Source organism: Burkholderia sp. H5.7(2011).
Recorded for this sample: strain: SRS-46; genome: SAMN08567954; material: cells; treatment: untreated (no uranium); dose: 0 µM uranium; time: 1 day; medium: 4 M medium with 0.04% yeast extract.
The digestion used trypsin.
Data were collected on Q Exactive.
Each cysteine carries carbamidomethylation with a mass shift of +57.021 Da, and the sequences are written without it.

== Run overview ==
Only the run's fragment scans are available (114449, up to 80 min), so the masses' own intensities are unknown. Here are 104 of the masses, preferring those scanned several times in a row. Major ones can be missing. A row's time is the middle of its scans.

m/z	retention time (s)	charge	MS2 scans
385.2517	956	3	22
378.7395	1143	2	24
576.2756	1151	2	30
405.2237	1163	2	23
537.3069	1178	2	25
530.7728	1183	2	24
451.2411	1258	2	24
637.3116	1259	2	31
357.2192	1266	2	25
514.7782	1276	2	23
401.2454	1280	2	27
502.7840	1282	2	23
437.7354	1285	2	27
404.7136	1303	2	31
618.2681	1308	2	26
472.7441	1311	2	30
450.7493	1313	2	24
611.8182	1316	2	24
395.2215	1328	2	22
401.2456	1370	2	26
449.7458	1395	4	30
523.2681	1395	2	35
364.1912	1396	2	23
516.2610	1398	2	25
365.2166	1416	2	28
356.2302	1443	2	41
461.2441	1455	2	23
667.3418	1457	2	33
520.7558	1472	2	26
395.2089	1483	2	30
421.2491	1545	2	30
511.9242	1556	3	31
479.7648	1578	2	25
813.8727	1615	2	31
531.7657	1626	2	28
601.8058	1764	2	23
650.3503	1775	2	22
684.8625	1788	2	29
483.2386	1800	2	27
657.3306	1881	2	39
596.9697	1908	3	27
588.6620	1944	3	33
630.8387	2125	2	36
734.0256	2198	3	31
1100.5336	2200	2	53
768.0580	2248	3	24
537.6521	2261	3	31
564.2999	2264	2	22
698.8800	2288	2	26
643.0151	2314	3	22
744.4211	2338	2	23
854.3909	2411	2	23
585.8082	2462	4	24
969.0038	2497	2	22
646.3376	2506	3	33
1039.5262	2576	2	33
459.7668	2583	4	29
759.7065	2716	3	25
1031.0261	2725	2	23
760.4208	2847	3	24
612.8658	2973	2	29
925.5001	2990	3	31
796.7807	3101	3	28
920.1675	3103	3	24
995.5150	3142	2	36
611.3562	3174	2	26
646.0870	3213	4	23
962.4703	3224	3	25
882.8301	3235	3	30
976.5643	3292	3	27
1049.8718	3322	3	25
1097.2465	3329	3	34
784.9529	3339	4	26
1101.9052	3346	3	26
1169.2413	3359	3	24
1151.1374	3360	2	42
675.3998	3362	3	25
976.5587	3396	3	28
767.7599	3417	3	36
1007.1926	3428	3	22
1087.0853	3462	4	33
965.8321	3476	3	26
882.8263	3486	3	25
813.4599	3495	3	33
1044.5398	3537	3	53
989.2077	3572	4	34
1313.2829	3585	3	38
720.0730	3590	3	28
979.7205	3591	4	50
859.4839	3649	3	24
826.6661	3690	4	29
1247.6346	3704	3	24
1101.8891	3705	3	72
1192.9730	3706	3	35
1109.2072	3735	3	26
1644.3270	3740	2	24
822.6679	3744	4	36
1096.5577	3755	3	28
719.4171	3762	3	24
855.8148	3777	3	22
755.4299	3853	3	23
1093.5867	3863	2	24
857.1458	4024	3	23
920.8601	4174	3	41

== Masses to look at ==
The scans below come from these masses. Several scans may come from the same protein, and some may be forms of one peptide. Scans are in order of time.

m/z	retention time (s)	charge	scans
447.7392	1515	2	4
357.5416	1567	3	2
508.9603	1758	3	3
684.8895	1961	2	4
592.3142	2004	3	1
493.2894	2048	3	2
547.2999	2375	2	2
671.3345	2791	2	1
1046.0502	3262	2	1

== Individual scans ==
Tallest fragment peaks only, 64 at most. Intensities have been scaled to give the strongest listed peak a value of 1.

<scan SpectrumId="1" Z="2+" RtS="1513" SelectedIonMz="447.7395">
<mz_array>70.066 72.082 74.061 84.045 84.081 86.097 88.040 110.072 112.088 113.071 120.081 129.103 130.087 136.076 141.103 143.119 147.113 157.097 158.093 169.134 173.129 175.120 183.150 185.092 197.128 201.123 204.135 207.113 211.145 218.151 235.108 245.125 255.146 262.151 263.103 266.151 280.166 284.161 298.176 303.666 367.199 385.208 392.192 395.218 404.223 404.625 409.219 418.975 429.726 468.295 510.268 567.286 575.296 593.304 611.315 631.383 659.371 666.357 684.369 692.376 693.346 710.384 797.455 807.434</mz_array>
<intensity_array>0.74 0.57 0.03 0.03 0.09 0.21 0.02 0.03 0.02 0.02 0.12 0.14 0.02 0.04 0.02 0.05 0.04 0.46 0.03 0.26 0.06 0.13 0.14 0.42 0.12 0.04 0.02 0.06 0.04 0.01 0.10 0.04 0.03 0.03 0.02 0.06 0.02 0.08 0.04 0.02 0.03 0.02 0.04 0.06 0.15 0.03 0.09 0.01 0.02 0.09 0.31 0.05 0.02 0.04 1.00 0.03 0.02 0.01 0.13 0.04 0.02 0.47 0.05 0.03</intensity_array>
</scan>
Identified fragments: 175.120 y1; 262.151 y2; 409.219 y3; 510.268 y4; 611.315 y5; 710.384 y6; 807.434 y7; 404.223 y7 2+; 185.092 b2; 284.161 b3; 385.208 b4; 158.093 y1-NH3; 245.125 y2-NH3; 392.192 y3-NH3; 593.304 y5-H2O; 692.376 y6-H2O; 395.218 y7-H2O 2+; 266.151 b3-H2O; 367.199 b4-H2O; 157.097 a2; 169.134 internal PV-CO; 173.129 internal VT-CO; 197.128 internal PV; 201.123 internal VT; 207.113 internal FS-CO; 235.108 internal FS; 280.166 internal PVT-H2O; 298.176 internal PVT; 70.066 immonium P; 72.082 immonium V; 74.061 immonium T; 112.088 immonium R-NH3; 120.081 immonium F
Best hit: SPVTTFSR - confident

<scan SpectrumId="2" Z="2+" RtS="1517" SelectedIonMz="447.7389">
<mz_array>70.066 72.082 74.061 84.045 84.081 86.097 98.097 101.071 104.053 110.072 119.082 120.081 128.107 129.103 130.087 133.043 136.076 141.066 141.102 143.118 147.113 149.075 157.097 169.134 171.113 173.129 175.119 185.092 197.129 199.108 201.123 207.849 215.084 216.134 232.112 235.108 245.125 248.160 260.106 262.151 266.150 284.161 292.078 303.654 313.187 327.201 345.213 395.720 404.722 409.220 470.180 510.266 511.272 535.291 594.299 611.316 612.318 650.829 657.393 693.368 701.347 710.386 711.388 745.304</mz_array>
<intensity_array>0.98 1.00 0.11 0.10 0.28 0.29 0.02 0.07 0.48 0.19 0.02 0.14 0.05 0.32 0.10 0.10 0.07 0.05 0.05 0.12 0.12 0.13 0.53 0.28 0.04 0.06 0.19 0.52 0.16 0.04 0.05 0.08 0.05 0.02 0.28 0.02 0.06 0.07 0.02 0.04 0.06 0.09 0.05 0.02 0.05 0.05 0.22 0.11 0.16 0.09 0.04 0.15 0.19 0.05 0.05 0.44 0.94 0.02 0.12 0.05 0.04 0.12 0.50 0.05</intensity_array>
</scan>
The same precursor as scan 1 and at about the same time. Shared peaks include that scan's b2, b3, y1, y2, y3, y4, y5 and y6.
Identified fragments: 175.119 y1; 262.151 y2; 409.220 y3; 510.266 y4; 611.316 y5; 710.386 y6; 185.092 b2; 284.161 b3; 245.125 y2-NH3; 266.150 b3-H2O; 157.097 a2; 169.134 internal PV-CO; 173.129 internal VT-CO; 197.129 internal PV; 201.123 internal VT; 235.108 internal FS; 70.066 immonium P; 72.082 immonium V; 74.061 immonium T; 120.081 immonium F
Best hit: SPVTTFSR - confident

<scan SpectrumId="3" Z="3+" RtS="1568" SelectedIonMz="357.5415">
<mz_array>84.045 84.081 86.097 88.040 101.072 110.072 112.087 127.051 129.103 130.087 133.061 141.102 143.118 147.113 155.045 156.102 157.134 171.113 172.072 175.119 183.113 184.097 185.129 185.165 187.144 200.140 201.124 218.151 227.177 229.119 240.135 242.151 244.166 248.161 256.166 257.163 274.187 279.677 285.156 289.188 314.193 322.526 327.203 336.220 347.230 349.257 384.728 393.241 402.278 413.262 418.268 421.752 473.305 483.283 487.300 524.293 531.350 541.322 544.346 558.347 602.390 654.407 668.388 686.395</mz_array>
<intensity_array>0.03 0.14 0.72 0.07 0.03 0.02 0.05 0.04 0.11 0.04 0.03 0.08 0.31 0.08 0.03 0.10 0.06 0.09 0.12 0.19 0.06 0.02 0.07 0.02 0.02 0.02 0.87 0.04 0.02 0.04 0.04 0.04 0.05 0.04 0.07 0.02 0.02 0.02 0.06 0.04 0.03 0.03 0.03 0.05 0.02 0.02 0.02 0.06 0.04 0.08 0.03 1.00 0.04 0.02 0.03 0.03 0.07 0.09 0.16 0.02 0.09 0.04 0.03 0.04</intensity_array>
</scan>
Identified fragments: 175.119 y1; 558.347 y4; 279.677 y4 2+; 336.220 y5 2+; 393.241 y6 2+; 421.752 y7 2+; 229.119 b2; 314.193 y2-NH3; 413.262 y3-NH3; 541.322 y4-NH3; 654.407 y5-NH3; 384.728 y6-NH3 2+; 88.040 a1; 201.124 a2; 143.118 internal IG-CO; 171.113 internal IG; 172.072 internal GN; 242.151 internal LQ; 285.156 internal IGN; 84.045 immonium Q-NH3; 86.097 immonium L/I; 101.072 immonium Q; 112.087 immonium R-NH3
Best hit: DIGNLQVRR - confident

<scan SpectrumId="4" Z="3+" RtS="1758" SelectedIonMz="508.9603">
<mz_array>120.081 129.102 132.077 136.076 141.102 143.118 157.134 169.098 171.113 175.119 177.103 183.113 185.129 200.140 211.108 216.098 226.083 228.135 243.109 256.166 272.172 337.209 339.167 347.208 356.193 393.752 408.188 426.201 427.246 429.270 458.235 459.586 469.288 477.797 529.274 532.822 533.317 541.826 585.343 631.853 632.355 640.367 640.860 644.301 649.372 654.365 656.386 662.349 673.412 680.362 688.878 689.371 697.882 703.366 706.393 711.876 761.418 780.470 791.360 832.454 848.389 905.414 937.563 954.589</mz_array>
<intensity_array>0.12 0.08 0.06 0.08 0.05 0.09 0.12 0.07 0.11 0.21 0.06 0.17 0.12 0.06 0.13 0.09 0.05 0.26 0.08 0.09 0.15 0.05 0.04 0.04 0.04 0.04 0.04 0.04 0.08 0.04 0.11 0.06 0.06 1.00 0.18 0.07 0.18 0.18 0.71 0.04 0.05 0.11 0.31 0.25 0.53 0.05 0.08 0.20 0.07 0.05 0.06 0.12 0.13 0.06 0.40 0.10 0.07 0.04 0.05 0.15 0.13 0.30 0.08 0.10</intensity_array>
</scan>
Identified fragments: 175.119 y1; 673.412 y6; 337.209 y6 2+; 393.752 y7 2+; 429.270 y8 2+; 954.589 y9; 477.797 y9 2+; 541.826 y10 2+; 585.343 y11 2+; 649.372 y12 2+; 706.393 y13 2+; 228.135 b2; 356.193 b3; 656.386 y6-NH3; 937.563 y9-NH3; 469.288 y9-NH3 2+; 532.822 y10-H2O 2+; 533.317 y10-NH3 2+; 640.367 y12-H2O 2+; 640.860 y12-NH3 2+; 697.882 y13-NH3 2+; 211.108 b2-NH3; 339.167 b3-NH3; 426.201 b4-NH3; 200.140 a2; 141.102 internal PA-CO; 157.134 internal AI-CO; 169.098 internal PA; 185.129 internal AI; 216.098 internal QS; 243.109 internal NQ; 256.166 internal AAL
Best hit: LNQSQPAISAALRR - confident

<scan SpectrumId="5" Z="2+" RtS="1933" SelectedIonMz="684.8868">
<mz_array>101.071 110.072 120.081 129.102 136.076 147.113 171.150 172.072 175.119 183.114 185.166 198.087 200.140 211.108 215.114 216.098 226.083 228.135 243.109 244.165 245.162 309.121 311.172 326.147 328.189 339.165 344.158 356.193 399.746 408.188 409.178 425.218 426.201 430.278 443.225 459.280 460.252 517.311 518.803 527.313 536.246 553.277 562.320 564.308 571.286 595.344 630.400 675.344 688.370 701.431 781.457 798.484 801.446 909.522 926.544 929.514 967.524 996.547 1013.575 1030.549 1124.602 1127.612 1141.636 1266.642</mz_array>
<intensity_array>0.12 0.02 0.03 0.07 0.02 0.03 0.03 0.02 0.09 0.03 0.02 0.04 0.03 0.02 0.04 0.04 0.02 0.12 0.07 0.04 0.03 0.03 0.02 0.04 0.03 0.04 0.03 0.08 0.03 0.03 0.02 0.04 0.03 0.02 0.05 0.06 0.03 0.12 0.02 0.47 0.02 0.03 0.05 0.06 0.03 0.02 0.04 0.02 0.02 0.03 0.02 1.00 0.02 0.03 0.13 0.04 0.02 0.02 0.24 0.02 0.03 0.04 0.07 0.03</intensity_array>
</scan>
Relative to scan 4, this peptide measures about 156.10 Da lighter. Recurring here: scan 4's b2, b3 and y1. Moved by the same mass, divided by the ion's charge: scan 4's y6 to 517.311 (y5 here), y9 to 798.484 (y8 here), y9 2+ to 399.746 (y8 2+ here).
Identified fragments: 175.119 y1; 430.278 y4; 517.311 y5; 630.400 y6; 701.431 y7; 798.484 y8; 399.746 y8 2+; 926.544 y9; 1013.575 y10; 1141.636 y11; 228.135 b2; 356.193 b3; 443.225 b4; 571.286 b5; 781.457 y8-NH3; 909.522 y9-NH3; 996.547 y10-NH3; 1124.602 y11-NH3; 562.320 y11-H2O 2+; 211.108 b2-NH3; 339.165 b3-NH3; 425.218 b4-H2O; 426.201 b4-NH3; 553.277 b5-H2O; 200.140 a2; 198.087 internal QS-H2O; 215.114 internal NQ-CO; 216.098 internal QS; 243.109 internal NQ; 326.147 internal QSQ-H2O; 344.158 internal QSQ; 101.071 immonium Q
Best hit: LNQSQPAISAALR - confident

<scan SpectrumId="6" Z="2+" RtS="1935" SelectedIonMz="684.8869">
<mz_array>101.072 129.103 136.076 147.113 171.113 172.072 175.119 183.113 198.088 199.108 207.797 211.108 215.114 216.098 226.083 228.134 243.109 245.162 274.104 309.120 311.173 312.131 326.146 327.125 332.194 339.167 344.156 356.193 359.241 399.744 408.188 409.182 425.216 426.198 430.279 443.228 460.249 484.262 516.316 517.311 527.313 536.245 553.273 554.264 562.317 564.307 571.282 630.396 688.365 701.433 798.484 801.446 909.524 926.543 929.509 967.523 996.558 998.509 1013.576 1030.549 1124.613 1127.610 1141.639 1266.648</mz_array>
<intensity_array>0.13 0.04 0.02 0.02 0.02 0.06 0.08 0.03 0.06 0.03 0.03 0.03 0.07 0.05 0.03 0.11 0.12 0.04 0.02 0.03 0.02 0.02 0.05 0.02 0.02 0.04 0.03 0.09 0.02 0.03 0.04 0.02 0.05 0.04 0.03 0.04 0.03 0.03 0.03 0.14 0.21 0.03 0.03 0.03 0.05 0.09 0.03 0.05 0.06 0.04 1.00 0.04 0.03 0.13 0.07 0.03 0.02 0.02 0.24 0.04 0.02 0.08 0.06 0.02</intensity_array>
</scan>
Same precursor as scan 5 and at about the same time. The peaks in common include scan 5's y5, y6, y7, y8, y8 2+, y9, y10 and y11.
Identified fragments: 175.119 y1; 359.241 y3; 430.279 y4; 517.311 y5; 630.396 y6; 701.433 y7; 798.484 y8; 399.744 y8 2+; 926.543 y9; 1013.576 y10; 1141.639 y11; 228.134 b2; 356.193 b3; 443.228 b4; 571.282 b5; 909.524 y9-NH3; 996.558 y10-NH3; 1124.613 y11-NH3; 562.317 y11-H2O 2+; 211.108 b2-NH3; 339.167 b3-NH3; 425.216 b4-H2O; 426.198 b4-NH3; 553.273 b5-H2O; 554.264 b5-NH3; 198.088 internal QS-H2O; 215.114 internal NQ-CO; 216.098 internal QS; 243.109 internal NQ; 326.146 internal QSQ-H2O; 344.156 internal QSQ; 101.072 immonium Q
Best hit: LNQSQPAISAALR - confident

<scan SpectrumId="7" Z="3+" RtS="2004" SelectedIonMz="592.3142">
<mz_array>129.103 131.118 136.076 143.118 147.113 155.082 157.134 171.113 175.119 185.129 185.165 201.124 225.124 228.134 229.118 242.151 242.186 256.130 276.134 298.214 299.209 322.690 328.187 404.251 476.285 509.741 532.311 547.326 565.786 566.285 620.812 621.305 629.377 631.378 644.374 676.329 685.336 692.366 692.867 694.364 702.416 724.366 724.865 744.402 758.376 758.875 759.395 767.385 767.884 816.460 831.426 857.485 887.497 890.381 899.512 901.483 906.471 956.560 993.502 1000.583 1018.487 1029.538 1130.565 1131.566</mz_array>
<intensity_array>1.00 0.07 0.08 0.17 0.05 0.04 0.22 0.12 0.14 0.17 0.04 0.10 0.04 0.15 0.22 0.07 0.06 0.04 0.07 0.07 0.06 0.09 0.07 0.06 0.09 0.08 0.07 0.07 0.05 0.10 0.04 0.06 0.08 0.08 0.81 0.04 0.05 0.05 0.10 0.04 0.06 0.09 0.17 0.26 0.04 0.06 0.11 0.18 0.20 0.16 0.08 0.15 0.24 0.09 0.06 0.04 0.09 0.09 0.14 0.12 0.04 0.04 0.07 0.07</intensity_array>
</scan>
Identified fragments: 175.119 y1; 476.285 y4; 547.326 y5; 644.374 y6; 322.690 y6 2+; 759.395 y7; 906.471 y8; 993.502 y9; 1130.565 y10; 565.786 y10 2+; 767.385 y13 2+; 831.426 y14 2+; 242.186 b2; 1131.566 b9; 566.285 b9 2+; 620.812 y11-H2O 2+; 621.305 y11-NH3 2+; 685.336 y12-NH3 2+; 758.376 y13-H2O 2+; 758.875 y13-NH3 2+; 767.884 y13 2+ 13C
Best hit: IKFQQHSFDPATSIR - confident

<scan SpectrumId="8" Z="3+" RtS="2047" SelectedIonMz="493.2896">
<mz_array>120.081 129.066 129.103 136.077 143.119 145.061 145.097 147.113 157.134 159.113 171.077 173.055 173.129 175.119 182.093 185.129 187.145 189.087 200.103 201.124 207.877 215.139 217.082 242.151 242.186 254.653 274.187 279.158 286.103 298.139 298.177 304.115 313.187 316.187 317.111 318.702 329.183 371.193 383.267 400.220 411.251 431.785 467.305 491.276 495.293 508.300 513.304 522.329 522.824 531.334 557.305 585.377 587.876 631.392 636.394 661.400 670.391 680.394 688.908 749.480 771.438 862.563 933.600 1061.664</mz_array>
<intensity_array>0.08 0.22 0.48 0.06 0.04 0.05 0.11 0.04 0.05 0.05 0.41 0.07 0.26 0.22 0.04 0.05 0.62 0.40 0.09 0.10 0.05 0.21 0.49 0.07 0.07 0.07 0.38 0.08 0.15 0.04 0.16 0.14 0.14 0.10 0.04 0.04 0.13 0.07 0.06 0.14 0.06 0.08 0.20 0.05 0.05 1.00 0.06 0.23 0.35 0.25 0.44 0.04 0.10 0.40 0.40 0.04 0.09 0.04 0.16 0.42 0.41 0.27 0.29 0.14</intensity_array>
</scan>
Identified fragments: 175.119 y1; 274.187 y2; 411.251 y3; 508.300 y4; 254.653 y4 2+; 636.394 y5; 318.702 y5 2+; 749.480 y6; 862.563 y7; 431.785 y7 2+; 933.600 y8; 467.305 y8 2+; 1061.664 y9; 531.334 y9 2+; 587.876 y10 2+; 631.392 y11 2+; 688.908 y12 2+; 217.082 b2; 304.115 b3; 491.276 y4-NH3; 522.824 y9-NH3 2+; 680.394 y12-NH3 2+; 286.103 b3-H2O; 189.087 a2; 157.134 internal AL-CO; 173.129 internal SI-CO; 185.129 internal AL; 200.103 internal QA; 201.124 internal SI; 242.151 internal IQ; 242.186 internal LK; 313.187 internal IQA; 329.183 internal SIQ; 400.220 internal SIQA
Best hit: TDSIQALLKPHVR - confident

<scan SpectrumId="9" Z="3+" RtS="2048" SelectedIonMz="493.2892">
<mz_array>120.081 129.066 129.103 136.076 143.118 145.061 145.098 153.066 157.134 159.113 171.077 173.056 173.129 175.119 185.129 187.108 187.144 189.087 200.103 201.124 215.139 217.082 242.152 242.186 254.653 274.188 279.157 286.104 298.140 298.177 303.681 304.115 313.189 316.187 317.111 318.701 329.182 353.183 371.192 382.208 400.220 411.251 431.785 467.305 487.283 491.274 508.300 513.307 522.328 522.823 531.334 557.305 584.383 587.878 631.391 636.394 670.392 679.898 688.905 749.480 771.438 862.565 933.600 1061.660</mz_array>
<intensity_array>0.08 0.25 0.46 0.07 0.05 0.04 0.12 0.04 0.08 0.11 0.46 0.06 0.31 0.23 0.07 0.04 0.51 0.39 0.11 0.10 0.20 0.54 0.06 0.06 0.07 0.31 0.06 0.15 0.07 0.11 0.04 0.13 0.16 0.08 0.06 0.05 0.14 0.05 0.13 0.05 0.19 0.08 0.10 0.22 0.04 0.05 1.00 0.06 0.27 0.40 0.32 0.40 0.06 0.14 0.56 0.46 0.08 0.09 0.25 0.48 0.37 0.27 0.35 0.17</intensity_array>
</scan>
The same precursor as scan 8 and at about the same time. Shared peaks include scan 8's y7 2+, y8, y8 2+, y9, y9 2+, y10 2+, y11 2+ and y12 2+.
Identified fragments: 175.119 y1; 274.188 y2; 411.251 y3; 508.300 y4; 254.653 y4 2+; 636.394 y5; 318.701 y5 2+; 749.480 y6; 862.565 y7; 431.785 y7 2+; 933.600 y8; 467.305 y8 2+; 1061.660 y9; 531.334 y9 2+; 587.878 y10 2+; 631.391 y11 2+; 688.905 y12 2+; 217.082 b2; 304.115 b3; 491.274 y4-NH3; 522.823 y9-NH3 2+; 679.898 y12-H2O 2+; 286.104 b3-H2O; 189.087 a2; 487.283 precursor-H2O 3+; 157.134 internal AL-CO; 173.129 internal SI-CO; 185.129 internal AL; 200.103 internal QA; 201.124 internal SI; 242.152 internal IQ; 242.186 internal LK; 313.189 internal IQA; 329.182 internal SIQ; 400.220 internal SIQA
Best hit: TDSIQALLKPHVR - confident

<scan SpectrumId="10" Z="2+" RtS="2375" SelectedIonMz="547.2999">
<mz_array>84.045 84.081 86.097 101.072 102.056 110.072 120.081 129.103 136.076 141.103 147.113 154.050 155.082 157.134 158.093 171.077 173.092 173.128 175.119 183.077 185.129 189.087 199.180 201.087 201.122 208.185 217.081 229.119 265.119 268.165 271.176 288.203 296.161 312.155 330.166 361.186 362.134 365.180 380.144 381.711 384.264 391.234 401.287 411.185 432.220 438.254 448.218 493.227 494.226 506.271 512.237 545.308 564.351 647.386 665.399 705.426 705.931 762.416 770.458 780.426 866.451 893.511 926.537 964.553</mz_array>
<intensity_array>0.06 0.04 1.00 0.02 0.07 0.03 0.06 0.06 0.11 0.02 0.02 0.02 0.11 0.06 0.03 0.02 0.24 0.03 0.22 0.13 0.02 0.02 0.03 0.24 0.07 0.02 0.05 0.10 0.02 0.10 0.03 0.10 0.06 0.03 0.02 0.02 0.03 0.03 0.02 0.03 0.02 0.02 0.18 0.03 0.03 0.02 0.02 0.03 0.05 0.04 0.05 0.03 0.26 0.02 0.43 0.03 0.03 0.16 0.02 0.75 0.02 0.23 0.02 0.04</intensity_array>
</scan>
Identified fragments: 175.119 y1; 288.203 y2; 401.287 y3; 564.351 y4; 665.399 y5; 780.426 y6; 893.511 y7; 964.553 y8; 201.087 b2; 158.093 y1-NH3; 271.176 y2-NH3; 384.264 y3-NH3; 647.386 y5-H2O; 762.416 y6-H2O; 381.711 y6-H2O 2+; 438.254 y7-H2O 2+; 183.077 b2-H2O; 296.161 b3-H2O; 411.185 b4-H2O; 512.237 b5-H2O; 102.056 a1; 173.092 a2; 157.134 internal AI-CO; 185.129 internal AI; 189.087 internal DT-CO; 201.122 internal ID-CO; 217.081 internal DT; 229.119 internal ID; 265.119 internal TY; 312.155 internal IDT-H2O; 330.166 internal IDT; 362.134 internal DTY-H2O; 380.144 internal DTY; 493.227 internal IDTY; 84.045 immonium E-H2O; 86.097 immonium L/I; 136.076 immonium Y
Best hit: EAIDTYLLR - confident

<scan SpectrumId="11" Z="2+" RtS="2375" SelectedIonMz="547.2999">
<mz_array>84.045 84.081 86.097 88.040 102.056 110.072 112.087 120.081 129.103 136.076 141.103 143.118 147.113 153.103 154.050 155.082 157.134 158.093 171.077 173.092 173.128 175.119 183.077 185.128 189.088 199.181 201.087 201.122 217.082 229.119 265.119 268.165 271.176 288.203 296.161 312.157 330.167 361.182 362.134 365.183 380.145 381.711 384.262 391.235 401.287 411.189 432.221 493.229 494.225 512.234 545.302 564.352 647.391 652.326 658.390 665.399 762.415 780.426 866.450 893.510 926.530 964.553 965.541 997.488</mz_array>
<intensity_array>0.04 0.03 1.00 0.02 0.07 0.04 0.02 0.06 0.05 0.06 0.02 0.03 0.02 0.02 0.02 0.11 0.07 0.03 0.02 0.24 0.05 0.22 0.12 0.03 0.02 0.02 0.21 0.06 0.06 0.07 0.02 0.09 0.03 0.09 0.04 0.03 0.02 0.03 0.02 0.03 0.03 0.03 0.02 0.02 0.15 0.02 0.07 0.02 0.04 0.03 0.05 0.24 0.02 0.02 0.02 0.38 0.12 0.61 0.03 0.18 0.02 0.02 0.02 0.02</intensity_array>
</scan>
Same precursor as scan 10 and at about the same time. Recurring here: scan 10's y1, y2, y3, y4, y5, y6, y7 and y8.
Identified fragments: 175.119 y1; 288.203 y2; 401.287 y3; 564.352 y4; 665.399 y5; 780.426 y6; 893.510 y7; 964.553 y8; 201.087 b2; 158.093 y1-NH3; 271.176 y2-NH3; 384.262 y3-NH3; 647.391 y5-H2O; 762.415 y6-H2O; 381.711 y6-H2O 2+; 183.077 b2-H2O; 296.161 b3-H2O; 411.189 b4-H2O; 512.234 b5-H2O; 102.056 a1; 173.092 a2; 157.134 internal AI-CO; 185.128 internal AI; 189.088 internal DT-CO; 201.122 internal ID-CO; 217.082 internal DT; 229.119 internal ID; 265.119 internal TY; 312.157 internal IDT-H2O; 330.167 internal IDT; 362.134 internal DTY-H2O; 380.145 internal DTY; 493.229 internal IDTY; 84.045 immonium E-H2O; 86.097 immonium L/I; 88.040 immonium D; 112.087 immonium R-NH3; 136.076 immonium Y
Best hit: EAIDTYLLR - confident

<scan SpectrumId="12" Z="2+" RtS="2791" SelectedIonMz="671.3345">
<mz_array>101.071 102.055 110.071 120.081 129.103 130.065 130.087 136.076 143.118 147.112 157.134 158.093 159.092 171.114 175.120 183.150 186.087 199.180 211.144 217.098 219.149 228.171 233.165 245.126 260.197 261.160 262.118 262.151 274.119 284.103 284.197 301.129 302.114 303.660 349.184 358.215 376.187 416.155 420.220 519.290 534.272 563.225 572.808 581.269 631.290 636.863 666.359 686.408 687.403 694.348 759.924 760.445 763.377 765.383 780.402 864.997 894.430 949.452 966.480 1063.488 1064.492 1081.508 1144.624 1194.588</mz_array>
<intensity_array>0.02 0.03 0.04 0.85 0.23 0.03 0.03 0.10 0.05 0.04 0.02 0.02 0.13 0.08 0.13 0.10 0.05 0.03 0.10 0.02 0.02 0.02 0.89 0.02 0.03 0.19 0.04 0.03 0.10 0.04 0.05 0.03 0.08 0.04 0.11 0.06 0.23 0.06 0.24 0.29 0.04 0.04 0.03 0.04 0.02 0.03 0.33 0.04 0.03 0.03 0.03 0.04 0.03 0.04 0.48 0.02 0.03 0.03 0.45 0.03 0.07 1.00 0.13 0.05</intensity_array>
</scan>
Identified fragments: 175.120 y1; 262.151 y2; 349.184 y3; 420.220 y4; 519.290 y5; 666.359 y6; 780.402 y7; 966.480 y8; 1081.508 y9; 1194.588 y10; 261.160 b2; 376.187 b3; 158.093 y1-NH3; 245.126 y2-NH3; 763.377 y7-NH3; 949.452 y8-NH3; 1063.488 b9-NH3; 233.165 a2; 143.118 internal VA-CO; 171.114 internal VA; 262.118 internal NF; 274.119 internal DW-CO; 301.129 internal WN; 302.114 internal DW; 416.155 internal DWN; 563.225 internal DWNF; 120.081 immonium F; 159.092 immonium W
Best hit: FIDWNFVASSR - confident

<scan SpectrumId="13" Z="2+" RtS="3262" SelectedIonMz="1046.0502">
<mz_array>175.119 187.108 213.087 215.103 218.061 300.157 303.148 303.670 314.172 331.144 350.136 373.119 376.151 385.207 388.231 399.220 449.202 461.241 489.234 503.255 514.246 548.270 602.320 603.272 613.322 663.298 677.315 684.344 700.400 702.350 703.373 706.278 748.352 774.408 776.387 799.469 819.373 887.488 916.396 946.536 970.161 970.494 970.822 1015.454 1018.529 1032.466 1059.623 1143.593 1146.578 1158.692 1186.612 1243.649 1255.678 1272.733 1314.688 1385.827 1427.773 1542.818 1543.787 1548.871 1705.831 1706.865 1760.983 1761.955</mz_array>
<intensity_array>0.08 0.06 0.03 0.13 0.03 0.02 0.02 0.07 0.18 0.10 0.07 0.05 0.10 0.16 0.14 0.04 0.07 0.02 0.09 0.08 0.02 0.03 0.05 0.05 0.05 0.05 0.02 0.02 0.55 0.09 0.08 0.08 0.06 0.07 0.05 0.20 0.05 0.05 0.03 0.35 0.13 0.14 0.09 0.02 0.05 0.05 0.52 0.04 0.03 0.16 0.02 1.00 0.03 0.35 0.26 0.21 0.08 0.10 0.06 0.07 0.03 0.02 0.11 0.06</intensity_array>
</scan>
Identified fragments: 175.119 y1; 700.400 y6; 799.469 y7; 946.536 y8; 1059.623 y9; 1158.692 y10; 1272.733 y11; 1385.827 y12; 1548.871 y13; 331.144 b3; 819.373 b7; 916.396 b8-NH3; 1015.454 b9-NH3; 303.148 a3; 213.087 internal PD; 218.061 internal GC; 373.119 internal CPD; 376.151 internal PDY; 489.234 internal PDYL; 702.350 internal PDYLNV
Best hit: IGCPDYLNVLFVPTVVER - confident

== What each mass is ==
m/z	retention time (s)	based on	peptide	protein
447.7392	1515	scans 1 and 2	SPVTTFSR	Pirin (A0AAW3NJZ2)
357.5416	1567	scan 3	DIGNLQVRR	Pirin (A0AAW3NJZ2)
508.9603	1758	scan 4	LNQSQPAISAALRR	LysR family transcriptional regulator (A0A107C8Z6)
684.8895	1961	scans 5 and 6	LNQSQPAISAALR	LysR family transcriptional regulator (A0A107C8Z6)
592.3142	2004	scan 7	IKFQQHSFDPATSIR	LysR family transcriptional regulator (A0A107C8Z6)
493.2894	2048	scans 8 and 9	TDSIQALLKPHVR	Pirin (A0AAW3NJZ2)
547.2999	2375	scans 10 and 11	EAIDTYLLR	LysR family transcriptional regulator (A0A107C8Z6)
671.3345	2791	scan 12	FIDWNFVASSR	Pirin (A0AAW3NJZ2)
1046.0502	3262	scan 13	IGCPDYLNVLFVPTVVER	LysR family transcriptional regulator (A0A107C8Z6)

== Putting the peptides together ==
- Scans 1, 2, 3, 8, 9 and 12: 4 peptides of Pirin (WK53_23595, A0AAW3NJZ2, Burkholderia ubonensis). These scans cover residues 2-23, 167-174 and 250-260 of its 293 residues.
- Scans 4, 5, 6, 7, 10, 11 and 13: 5 peptides of LysR family transcriptional regulator (BGV66_22545, A0A107C8Z6, Burkholderia ubonensis). These scans cover residues 6-14, 32-45, 85-99 and 103-120 of its 309 residues.